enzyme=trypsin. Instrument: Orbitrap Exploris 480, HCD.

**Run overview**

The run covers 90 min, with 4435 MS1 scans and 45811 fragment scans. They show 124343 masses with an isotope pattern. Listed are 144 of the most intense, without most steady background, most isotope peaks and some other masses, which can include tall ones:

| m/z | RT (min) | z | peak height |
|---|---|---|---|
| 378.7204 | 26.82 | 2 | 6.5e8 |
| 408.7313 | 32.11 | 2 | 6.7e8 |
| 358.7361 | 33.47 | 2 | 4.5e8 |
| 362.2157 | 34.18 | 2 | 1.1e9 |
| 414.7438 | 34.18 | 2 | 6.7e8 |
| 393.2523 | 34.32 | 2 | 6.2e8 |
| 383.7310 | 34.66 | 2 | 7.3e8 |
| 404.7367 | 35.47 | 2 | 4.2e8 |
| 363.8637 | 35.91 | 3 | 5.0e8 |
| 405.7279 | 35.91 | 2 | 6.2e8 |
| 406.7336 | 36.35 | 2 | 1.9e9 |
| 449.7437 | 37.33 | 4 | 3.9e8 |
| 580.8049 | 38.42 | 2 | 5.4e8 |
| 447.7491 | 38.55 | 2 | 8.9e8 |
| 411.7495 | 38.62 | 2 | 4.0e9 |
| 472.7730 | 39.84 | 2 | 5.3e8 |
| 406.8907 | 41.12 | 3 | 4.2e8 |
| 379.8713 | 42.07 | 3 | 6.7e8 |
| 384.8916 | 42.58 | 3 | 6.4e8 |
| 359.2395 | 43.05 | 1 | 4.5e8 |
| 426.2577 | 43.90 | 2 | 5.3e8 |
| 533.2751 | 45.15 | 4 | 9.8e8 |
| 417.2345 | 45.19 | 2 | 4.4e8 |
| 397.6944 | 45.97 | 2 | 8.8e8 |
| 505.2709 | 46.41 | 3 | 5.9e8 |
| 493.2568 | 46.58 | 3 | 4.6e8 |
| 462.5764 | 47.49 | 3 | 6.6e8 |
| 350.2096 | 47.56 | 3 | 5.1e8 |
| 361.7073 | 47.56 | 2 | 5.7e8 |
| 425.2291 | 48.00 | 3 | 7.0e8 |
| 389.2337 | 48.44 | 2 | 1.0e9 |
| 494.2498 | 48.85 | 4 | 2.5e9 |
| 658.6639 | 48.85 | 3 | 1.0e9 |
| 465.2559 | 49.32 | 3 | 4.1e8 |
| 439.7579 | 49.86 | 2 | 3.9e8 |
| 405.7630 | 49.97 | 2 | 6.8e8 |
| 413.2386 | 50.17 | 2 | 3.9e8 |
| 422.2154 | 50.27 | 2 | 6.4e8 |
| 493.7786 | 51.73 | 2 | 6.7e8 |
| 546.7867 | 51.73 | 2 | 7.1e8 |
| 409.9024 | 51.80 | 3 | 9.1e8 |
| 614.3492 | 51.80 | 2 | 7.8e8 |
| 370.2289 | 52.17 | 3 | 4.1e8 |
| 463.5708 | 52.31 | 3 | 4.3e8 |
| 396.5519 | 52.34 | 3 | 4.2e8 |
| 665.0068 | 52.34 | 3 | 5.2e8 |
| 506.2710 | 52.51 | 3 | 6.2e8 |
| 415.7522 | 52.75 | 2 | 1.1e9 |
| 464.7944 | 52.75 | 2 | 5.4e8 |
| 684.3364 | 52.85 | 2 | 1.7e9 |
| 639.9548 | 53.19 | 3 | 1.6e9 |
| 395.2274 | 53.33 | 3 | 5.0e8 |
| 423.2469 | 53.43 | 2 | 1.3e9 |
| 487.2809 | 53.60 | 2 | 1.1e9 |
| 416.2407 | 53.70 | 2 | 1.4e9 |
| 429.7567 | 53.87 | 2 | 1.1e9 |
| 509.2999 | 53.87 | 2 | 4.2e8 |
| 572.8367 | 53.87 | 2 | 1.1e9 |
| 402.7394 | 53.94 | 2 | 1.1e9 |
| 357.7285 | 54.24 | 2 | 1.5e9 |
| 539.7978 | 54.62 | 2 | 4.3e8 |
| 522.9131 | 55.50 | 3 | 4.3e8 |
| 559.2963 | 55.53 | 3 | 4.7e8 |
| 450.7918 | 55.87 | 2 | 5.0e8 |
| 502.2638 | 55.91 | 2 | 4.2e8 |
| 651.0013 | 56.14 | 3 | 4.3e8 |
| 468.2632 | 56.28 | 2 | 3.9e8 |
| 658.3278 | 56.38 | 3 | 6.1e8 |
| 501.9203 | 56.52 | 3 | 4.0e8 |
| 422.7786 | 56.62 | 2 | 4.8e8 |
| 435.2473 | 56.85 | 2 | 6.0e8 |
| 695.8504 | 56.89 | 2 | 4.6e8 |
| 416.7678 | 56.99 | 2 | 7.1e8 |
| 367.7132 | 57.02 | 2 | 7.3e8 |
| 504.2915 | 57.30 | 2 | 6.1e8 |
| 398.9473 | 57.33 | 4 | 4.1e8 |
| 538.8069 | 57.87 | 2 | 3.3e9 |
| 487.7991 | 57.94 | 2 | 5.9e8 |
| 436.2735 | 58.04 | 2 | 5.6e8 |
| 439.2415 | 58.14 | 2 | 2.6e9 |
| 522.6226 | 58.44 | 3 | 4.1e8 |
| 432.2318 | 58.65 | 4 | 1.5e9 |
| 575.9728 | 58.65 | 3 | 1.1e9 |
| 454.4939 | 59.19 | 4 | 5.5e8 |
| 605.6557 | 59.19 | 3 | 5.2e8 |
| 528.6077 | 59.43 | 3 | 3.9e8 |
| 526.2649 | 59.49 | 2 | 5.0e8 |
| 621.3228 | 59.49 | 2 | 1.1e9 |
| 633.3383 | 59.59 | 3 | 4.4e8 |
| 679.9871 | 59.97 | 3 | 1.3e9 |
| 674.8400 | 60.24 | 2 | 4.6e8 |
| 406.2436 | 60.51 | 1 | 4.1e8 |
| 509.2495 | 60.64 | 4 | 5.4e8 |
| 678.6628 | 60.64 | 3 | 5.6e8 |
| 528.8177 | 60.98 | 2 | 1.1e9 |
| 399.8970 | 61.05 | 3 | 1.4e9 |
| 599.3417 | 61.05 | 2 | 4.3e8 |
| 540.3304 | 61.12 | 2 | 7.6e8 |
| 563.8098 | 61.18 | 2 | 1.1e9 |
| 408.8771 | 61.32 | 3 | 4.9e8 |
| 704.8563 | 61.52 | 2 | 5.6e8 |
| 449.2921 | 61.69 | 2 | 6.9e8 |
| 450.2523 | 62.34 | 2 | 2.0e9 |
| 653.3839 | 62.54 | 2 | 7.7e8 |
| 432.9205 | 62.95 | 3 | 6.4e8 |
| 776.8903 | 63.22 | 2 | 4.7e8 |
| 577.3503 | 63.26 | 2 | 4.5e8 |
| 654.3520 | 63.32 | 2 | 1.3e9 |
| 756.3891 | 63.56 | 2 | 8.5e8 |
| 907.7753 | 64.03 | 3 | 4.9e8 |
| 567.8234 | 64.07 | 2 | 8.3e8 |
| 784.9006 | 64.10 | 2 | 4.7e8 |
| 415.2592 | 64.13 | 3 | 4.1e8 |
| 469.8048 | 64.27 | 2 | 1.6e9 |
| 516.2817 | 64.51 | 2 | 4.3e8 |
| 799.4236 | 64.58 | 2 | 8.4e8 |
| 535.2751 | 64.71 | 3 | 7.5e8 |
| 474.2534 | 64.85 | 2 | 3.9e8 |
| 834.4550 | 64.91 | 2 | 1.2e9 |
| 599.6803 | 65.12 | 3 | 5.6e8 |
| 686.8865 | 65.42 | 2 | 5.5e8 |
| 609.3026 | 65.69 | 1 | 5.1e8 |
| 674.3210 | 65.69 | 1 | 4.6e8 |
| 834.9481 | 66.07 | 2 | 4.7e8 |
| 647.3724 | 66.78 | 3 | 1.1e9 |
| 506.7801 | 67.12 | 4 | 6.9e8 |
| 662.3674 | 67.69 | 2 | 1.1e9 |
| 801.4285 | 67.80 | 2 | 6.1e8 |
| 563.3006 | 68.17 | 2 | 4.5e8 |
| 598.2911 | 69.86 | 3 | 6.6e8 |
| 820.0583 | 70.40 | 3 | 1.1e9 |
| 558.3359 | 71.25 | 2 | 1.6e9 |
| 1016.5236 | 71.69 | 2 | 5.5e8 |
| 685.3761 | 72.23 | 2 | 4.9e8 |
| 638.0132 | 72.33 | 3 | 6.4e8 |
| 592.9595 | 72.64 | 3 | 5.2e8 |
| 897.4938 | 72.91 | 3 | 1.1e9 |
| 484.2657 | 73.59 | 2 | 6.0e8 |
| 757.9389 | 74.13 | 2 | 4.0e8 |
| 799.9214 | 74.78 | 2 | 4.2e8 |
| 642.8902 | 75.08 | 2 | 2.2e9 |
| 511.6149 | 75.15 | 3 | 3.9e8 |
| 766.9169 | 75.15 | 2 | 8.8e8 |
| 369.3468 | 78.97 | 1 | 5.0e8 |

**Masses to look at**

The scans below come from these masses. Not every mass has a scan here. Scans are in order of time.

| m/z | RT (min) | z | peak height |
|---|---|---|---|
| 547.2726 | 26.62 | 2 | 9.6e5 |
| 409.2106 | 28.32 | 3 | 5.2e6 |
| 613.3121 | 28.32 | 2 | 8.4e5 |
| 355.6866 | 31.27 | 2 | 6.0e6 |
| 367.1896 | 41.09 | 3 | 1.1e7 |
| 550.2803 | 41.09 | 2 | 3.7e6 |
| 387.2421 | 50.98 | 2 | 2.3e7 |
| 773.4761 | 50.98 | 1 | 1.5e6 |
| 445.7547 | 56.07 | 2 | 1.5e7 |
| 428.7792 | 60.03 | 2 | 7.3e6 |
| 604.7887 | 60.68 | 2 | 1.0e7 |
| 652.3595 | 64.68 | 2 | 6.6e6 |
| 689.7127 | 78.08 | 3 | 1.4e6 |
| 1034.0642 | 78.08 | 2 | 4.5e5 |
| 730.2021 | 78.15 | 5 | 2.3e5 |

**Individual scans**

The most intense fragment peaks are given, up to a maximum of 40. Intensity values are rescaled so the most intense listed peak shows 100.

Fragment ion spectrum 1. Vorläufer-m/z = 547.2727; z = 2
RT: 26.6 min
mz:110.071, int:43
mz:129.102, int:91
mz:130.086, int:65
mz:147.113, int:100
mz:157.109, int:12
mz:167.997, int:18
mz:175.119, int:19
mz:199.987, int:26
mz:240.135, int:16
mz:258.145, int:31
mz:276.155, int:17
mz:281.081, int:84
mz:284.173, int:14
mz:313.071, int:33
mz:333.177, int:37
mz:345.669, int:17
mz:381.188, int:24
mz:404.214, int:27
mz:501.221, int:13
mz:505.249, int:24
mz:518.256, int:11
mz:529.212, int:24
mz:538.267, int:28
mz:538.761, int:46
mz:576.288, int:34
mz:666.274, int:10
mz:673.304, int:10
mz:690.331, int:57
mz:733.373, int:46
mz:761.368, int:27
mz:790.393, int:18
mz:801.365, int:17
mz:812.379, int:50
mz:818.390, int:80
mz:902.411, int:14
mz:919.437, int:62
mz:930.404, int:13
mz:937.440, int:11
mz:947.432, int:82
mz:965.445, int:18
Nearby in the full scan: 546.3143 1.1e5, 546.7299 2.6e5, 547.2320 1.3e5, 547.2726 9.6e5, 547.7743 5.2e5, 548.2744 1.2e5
Interpreted peaks:
- y1, 147.11
- y1-H2O, 129.10
- b9, 947.43
- b8, 818.39
- y1-NH3, 130.09
- a9, 919.44
- b6, 690.33
- parent-NH3^2+, 538.76
- a7, 733.37
- y3, 333.18
- b5, 576.29
- y2-H2O, 258.15
- parent-H2O^2+, 538.27
- y4, 404.21
- b7, 761.37
- b7^2+, 381.19
- b4, 505.25
- a8, 790.39
- b6^2+, 345.67
- b8-NH3, 801.37
- y2, 276.16
- b9-NH3, 930.40
- y5, 518.26
- y9, 937.44
- b6-NH3, 673.30
First choice: RYGQANAGEK, probability 0.99

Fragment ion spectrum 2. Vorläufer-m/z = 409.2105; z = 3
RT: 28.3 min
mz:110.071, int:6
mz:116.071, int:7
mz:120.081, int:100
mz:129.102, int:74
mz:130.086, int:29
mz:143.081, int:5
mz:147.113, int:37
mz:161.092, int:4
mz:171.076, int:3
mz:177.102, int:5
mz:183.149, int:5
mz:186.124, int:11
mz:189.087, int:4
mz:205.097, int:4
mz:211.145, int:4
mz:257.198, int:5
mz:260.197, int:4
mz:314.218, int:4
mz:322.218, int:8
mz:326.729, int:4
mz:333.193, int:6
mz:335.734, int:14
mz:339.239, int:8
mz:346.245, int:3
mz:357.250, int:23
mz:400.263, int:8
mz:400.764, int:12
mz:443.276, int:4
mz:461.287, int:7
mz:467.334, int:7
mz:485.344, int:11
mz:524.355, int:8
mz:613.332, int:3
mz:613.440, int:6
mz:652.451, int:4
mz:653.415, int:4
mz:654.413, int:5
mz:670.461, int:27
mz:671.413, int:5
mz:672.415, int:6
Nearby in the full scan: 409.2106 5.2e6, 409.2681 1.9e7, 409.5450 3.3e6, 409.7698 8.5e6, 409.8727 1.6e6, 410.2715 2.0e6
Interpreted peaks:
- y1-H2O, 129.10
- y1, 147.11
- y1-NH3, 130.09
- immonium H, 110.07
- a2, 161.09
- b2, 189.09
- y5, 613.33
- b2-H2O, 171.08
First choice: STSTVHSHLEK, probability 0.90
Apparently also in the isolation window: FGKKPIK, 2+, precursor 409.27. Ions: b2 205.10, y2 260.20, b3 333.19, y3 357.25, b4 461.29, y4 485.34, y5 613.44, y6 670.46

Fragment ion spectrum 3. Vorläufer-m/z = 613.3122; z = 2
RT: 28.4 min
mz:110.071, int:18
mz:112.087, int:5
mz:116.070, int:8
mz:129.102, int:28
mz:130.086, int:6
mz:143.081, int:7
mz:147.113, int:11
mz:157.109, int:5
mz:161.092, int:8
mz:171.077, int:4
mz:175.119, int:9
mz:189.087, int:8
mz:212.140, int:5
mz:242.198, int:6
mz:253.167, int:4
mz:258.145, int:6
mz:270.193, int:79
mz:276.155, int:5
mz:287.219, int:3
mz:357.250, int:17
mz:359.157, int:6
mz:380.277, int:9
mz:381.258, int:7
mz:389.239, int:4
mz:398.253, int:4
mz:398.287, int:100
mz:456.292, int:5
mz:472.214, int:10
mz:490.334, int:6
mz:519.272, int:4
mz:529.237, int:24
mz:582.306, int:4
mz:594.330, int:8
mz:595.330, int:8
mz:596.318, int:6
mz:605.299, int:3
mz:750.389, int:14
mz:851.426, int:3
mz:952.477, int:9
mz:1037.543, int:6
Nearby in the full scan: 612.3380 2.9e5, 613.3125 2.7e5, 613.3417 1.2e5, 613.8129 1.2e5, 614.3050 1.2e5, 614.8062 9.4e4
Interpreted peaks:
- y1-H2O, 129.10
- immonium H, 110.07
- y6, 750.39
- y1, 147.11
- a2, 161.09
- b2, 189.09
- y9, 1037.54
- y2-H2O, 258.15
- b4-H2O, 359.16
- y1-NH3, 130.09
- y2, 276.16
- y9^2+, 519.27
- y3, 389.24
- b2-H2O, 171.08
First choice: STSTVHSHLEK, probability 0.99

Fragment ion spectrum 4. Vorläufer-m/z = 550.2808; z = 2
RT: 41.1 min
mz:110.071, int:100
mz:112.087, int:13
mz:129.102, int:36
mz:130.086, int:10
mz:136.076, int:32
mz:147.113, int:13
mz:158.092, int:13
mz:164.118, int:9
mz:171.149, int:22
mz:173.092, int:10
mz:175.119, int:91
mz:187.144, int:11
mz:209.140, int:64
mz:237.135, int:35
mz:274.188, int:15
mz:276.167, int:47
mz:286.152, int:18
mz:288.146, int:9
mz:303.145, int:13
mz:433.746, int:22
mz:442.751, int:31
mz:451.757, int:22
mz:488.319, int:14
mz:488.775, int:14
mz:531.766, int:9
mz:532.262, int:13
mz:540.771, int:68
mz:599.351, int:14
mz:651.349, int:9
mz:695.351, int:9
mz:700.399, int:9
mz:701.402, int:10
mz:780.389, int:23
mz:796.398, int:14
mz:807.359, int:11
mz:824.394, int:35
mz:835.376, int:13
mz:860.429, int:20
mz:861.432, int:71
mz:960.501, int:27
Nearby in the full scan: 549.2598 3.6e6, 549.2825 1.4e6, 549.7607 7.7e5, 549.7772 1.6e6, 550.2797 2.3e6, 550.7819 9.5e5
Interpreted peaks:
- y1, 175.12
- y2, 276.17
- b6, 824.39
- immonium Y, 136.08
- y6, 780.39
- a6, 796.40
- immonium R-NH3, 112.09
- y1-NH3, 158.09
- b2-NH3, 303.15
- b5, 695.35
- y5, 651.35
First choice: YREFVETR, probability 0.99

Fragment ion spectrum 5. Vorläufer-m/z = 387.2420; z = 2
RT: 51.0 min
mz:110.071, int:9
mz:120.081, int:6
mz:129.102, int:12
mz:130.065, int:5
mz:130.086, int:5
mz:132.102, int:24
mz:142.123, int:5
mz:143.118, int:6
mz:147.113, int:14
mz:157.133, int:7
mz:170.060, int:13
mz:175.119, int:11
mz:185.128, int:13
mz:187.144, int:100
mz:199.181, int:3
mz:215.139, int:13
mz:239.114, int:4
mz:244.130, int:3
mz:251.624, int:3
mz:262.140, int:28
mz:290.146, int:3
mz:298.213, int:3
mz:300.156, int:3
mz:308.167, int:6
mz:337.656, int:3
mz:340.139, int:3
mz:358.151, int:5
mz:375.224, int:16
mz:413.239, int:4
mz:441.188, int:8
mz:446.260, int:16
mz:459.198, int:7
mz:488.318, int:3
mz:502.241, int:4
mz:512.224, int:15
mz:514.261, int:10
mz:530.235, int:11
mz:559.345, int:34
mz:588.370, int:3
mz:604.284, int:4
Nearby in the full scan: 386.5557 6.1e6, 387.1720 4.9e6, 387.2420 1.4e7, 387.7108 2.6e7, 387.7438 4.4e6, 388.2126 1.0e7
Interpreted peaks:
- a2, 187.14
- y5, 559.35
- y2, 262.14
- y3, 375.22
- y4, 446.26
- y1, 147.11
- internal-LA, 185.13
- b2, 215.14
- y1-H2O, 129.10
- internal-LA-CO, 157.13
- y1-NH3, 130.09
- internal-LAID, 413.24
- y2-H2O, 244.13
- internal-ILA, 298.21
- internal-AID, 300.16
First choice: TILAIDK, probability 0.90

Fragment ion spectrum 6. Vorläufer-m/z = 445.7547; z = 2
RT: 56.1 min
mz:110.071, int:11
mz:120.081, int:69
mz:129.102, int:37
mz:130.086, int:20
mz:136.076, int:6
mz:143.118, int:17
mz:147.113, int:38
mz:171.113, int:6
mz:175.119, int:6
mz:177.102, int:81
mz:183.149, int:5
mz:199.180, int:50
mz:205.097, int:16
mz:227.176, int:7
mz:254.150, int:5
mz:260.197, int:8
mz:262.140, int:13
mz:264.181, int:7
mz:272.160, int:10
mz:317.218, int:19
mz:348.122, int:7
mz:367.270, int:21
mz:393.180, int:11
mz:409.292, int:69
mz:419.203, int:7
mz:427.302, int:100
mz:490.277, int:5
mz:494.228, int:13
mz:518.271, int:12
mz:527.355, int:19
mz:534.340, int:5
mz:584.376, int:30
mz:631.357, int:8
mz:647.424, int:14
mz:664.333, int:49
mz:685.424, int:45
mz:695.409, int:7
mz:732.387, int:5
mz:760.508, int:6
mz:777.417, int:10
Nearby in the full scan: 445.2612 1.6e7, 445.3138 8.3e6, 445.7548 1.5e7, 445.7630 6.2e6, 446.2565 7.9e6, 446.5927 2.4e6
Interpreted peaks:
- a2, 199.18
- y6, 664.33
- y1, 147.11
- y1-H2O, 129.10
- y1-NH3, 130.09
- y2, 262.14
- y4, 494.23
- y3, 393.18
- internal-GLT, 272.16
- y7, 777.42
- internal-TMD, 348.12
- b2, 227.18
- internal-GLT-H2O, 254.15
First choice: LIGLTMDK, probability 0.99

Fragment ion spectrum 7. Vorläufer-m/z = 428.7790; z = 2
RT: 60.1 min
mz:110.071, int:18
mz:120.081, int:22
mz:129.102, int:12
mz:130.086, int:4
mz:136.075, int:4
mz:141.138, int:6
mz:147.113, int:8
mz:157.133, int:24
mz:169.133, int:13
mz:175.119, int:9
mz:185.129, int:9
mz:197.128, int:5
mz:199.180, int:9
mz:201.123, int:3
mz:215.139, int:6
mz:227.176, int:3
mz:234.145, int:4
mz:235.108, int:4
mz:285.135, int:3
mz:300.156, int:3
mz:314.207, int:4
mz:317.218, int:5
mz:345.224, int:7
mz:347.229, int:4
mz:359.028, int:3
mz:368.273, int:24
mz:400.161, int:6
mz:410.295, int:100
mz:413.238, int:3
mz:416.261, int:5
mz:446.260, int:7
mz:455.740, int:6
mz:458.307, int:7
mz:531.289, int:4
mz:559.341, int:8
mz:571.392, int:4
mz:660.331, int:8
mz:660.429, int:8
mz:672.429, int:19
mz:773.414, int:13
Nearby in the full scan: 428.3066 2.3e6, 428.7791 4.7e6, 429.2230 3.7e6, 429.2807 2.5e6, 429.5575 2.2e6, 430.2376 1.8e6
Interpreted peaks:
- a2, 157.13
- y6, 672.43
- y1-H2O, 129.10
- b2, 185.13
- y5, 559.34
- y1, 147.11
- y4, 446.26
- y3, 317.22
- y1-NH3, 130.09
- internal-IEG, 300.16
- internal-LIEG, 413.24
First choice: ALLIEGLK, probability 0.99
Apparently also in the isolation window: IDFHLEDAIGR, 3+, precursor 429.22. Ions: y1 175.12, y3 345.22, y4 416.26, y5 531.29, y6 660.33, y7 773.41

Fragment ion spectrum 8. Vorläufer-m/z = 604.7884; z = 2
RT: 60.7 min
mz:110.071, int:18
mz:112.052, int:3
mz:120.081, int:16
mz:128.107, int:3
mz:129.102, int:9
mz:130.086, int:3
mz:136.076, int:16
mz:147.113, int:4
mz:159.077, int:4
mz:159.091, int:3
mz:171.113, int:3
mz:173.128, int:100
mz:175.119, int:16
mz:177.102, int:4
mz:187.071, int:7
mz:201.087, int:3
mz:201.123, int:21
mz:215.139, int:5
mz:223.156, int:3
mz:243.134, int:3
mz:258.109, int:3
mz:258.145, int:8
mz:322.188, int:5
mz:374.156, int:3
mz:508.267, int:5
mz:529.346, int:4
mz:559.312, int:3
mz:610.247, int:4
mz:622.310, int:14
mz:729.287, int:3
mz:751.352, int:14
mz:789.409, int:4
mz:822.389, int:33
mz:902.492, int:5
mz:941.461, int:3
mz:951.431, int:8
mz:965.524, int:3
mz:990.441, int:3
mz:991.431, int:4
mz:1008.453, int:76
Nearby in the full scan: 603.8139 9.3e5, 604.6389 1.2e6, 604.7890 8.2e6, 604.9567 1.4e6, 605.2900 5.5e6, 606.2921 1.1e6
Interpreted peaks:
- a2, 173.13
- y8, 1008.45
- y6, 822.39
- b2, 201.12
- immonium F, 120.08
- y1, 175.12
- y5, 751.35
- y4, 622.31
- y7, 951.43
- b3, 258.15
- internal-GE, 187.07
- y3, 508.27
- y2, 322.19
- y8-NH3, 991.43
- internal-GE-CO, 159.08
- internal-GEA, 258.11
- y8-H2O, 990.44
- internal-EA, 201.09
- immonium W, 159.09
- internal-LG, 171.11
First choice: SLGEAENWFR, probability 0.99

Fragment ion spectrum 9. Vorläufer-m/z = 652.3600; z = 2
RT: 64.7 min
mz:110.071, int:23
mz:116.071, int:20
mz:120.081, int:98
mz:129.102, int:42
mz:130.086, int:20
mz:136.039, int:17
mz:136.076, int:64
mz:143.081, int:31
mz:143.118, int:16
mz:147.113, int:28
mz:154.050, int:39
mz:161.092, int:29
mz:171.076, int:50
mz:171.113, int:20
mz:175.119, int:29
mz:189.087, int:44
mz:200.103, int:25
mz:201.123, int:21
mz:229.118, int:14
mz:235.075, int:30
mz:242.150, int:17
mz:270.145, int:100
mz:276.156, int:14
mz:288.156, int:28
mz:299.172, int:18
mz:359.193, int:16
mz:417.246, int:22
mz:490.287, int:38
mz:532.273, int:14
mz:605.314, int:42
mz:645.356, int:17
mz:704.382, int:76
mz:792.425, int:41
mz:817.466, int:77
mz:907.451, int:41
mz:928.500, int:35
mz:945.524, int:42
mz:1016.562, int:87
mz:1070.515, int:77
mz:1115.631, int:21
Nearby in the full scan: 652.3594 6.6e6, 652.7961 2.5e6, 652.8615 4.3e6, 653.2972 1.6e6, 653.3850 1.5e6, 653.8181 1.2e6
Interpreted peaks:
- b3-H2O, 270.15
- y9, 1016.56
- y7, 817.47
- y6, 704.38
- b2-H2O, 171.08
- b2, 189.09
- y8, 945.52
- y1-H2O, 129.10
- y5, 605.31
- y4, 490.29
- y8-NH3, 928.50
- a2, 161.09
- y1, 147.11
- b3, 288.16
- internal-AQ, 200.10
- internal-TV, 201.12
- y10, 1115.63
- internal-VA, 171.11
- y1-NH3, 130.09
- internal-VAQ, 299.17
- internal-QI, 242.15
- internal-VA-CO, 143.12
- b4, 359.19
- y2, 276.16
First choice: STVAQIVDTLEK, probability 0.99
Apparently also in the isolation window: SM[Oxidation]YDFLDIER, 2+, precursor 652.80. Ions: y1 175.12, b2 235.08, y3 417.25, y4 532.27, y5 645.36, y6 792.43, y7 907.45, y8 1070.52

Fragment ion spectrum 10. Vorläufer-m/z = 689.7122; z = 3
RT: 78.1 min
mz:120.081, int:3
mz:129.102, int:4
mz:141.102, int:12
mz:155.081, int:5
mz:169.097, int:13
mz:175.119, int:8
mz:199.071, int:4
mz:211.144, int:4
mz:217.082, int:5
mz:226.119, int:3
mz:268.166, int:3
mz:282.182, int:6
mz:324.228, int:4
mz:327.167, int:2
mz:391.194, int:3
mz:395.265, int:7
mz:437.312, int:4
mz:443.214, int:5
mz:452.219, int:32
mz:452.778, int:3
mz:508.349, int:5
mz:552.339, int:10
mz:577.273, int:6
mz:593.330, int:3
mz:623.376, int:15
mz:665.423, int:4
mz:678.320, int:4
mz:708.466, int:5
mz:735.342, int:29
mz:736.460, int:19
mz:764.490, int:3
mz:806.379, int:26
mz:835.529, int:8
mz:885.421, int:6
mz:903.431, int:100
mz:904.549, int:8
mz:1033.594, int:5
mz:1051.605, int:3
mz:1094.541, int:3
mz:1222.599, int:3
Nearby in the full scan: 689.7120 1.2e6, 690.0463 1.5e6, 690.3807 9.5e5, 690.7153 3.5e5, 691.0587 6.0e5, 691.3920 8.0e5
Interpreted peaks:
- y8, 903.43
- y8^2+, 452.22
- y6, 735.34
- y7, 806.38
- b7, 736.46
- b6, 623.38
- b2, 169.10
- a2, 141.10
- internal-PLILD, 552.34
- b9-H2O, 904.55
- b8, 835.53
- y1, 175.12
- b4, 395.27
- y8-H2O, 885.42
- y4, 577.27
- b3, 282.18
- y8-H2O^2+, 443.21
- internal-SE, 217.08
- b5, 508.35
- a7, 708.47
- b10-H2O, 1033.59
- internal-PLI, 324.23
- y5, 678.32
- internal-SE-H2O, 199.07
- internal-PL, 211.14
- internal-PLILDI, 665.42
- internal-PLIL, 437.31
- internal-PAG, 226.12
- y3, 391.19
- b10, 1051.61
- internal-PAGT, 327.17
First choice: APLILDIVSEIPAGTWSER, probability 0.99

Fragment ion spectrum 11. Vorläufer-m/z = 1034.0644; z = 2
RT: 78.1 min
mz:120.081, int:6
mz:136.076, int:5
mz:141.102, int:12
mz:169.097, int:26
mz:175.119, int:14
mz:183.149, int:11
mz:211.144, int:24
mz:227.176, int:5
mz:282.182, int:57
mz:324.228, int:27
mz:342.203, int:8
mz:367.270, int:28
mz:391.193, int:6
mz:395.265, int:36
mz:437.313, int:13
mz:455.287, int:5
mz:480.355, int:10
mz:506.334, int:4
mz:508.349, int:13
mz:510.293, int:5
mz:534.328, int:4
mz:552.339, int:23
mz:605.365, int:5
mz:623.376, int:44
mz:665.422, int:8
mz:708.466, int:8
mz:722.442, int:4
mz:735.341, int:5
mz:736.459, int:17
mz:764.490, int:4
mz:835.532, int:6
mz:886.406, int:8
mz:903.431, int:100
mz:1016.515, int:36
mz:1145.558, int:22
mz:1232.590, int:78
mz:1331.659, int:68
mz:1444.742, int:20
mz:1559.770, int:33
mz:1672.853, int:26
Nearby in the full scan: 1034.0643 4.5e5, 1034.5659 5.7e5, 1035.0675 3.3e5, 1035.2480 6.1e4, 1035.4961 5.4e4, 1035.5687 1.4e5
Same neutral mass as scan 10, at another charge and at about the same time. Shared peaks include scan 10's b5, b6, b7, b8, y1, y3, y6 and y8.
Interpreted peaks:
- y8, 903.43
- y11, 1232.59
- y12, 1331.66
- b3, 282.18
- b6, 623.38
- y9, 1016.52
- b4, 395.27
- y14, 1559.77
- a4, 367.27
- internal-PLI, 324.23
- y15, 1672.85
- b2, 169.10
- internal-PL, 211.14
- internal-PLILD, 552.34
- y10, 1145.56
- y13, 1444.74
- b7, 736.46
- y1, 175.12
- internal-PLIL, 437.31
- b5, 508.35
- a2, 141.10
- internal-PL-CO, 183.15
- a5, 480.36
- a7, 708.47
- internal-ILD, 342.20
- internal-PLILDI, 665.42
- y8-NH3, 886.41
- b8, 835.53
- y3, 391.19
- y6, 735.34
- b6-H2O, 605.37
- internal-LI, 227.18
- internal-LILD, 455.29
First choice: APLILDIVSEIPAGTWSER, probability 0.99

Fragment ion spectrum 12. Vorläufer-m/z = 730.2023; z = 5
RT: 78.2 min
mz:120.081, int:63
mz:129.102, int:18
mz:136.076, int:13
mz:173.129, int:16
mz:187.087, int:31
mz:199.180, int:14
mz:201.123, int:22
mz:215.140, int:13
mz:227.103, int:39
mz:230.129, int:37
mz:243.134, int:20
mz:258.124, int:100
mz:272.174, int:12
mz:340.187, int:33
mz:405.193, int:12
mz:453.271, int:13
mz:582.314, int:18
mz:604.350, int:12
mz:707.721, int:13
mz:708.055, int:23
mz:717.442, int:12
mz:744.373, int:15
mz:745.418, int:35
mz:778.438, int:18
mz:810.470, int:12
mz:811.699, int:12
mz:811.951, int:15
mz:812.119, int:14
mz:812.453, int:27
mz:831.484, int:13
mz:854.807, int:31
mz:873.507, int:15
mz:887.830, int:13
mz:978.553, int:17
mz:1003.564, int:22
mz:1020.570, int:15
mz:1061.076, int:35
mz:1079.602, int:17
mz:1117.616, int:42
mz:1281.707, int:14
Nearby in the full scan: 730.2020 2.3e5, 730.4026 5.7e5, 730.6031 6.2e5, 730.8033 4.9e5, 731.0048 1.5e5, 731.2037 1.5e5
Interpreted peaks:
- b2, 258.12
- immonium F, 120.08
- y20^2+, 1117.62
- internal-PE, 227.10
- a2, 230.13
- y20^3+, 745.42
- y19^2+, 1061.08
- internal-PEI, 340.19
- y24^3+, 854.81
- y22^3+ isotope, 812.45
- y19^3+ isotope, 708.06
- internal-TV, 201.12
- y18^2+, 1003.56
- internal-EI, 243.13
- internal-PEIIE, 582.31
- y21^3+, 778.44
- y8, 978.55
- y9, 1079.60
- internal-TV-CO, 173.13
- b6, 744.37
- y24^2+, 1281.71
- y22^3+, 812.12
- y7, 831.48
- y19^3+, 707.72
- y25^3+, 887.83
- internal-PEII, 453.27
- internal-EI-CO, 215.14
- y14^2+, 810.47
- y2, 272.17
- y10^2+, 604.35
- b3, 405.19
- y6, 717.44
First choice: AWFPEIIEVGATVLDSNGKLALDKTFNAFVKPR, probability 0.99

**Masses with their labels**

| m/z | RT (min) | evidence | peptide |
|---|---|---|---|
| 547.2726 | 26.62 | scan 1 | RYGQANAGEK |
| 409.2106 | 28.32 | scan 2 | STSTVHSHLEK |
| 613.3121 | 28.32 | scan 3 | STSTVHSHLEK |
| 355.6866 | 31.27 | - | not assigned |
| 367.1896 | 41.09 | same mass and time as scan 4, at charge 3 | YREFVETR |
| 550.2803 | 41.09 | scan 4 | YREFVETR |
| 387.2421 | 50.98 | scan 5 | TILAIDK |
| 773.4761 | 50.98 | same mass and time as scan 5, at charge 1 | TILAIDK |
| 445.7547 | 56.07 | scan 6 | LIGLTMDK |
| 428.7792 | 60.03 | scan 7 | ALLIEGLK |
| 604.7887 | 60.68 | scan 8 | SLGEAENWFR |
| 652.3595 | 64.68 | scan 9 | STVAQIVDTLEK |
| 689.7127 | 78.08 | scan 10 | APLILDIVSEIPAGTWSER |
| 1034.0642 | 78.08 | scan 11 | APLILDIVSEIPAGTWSER |
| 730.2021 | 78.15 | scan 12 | AWFPEIIEVGATVLDSNGKLALDKTFNAFVKPR |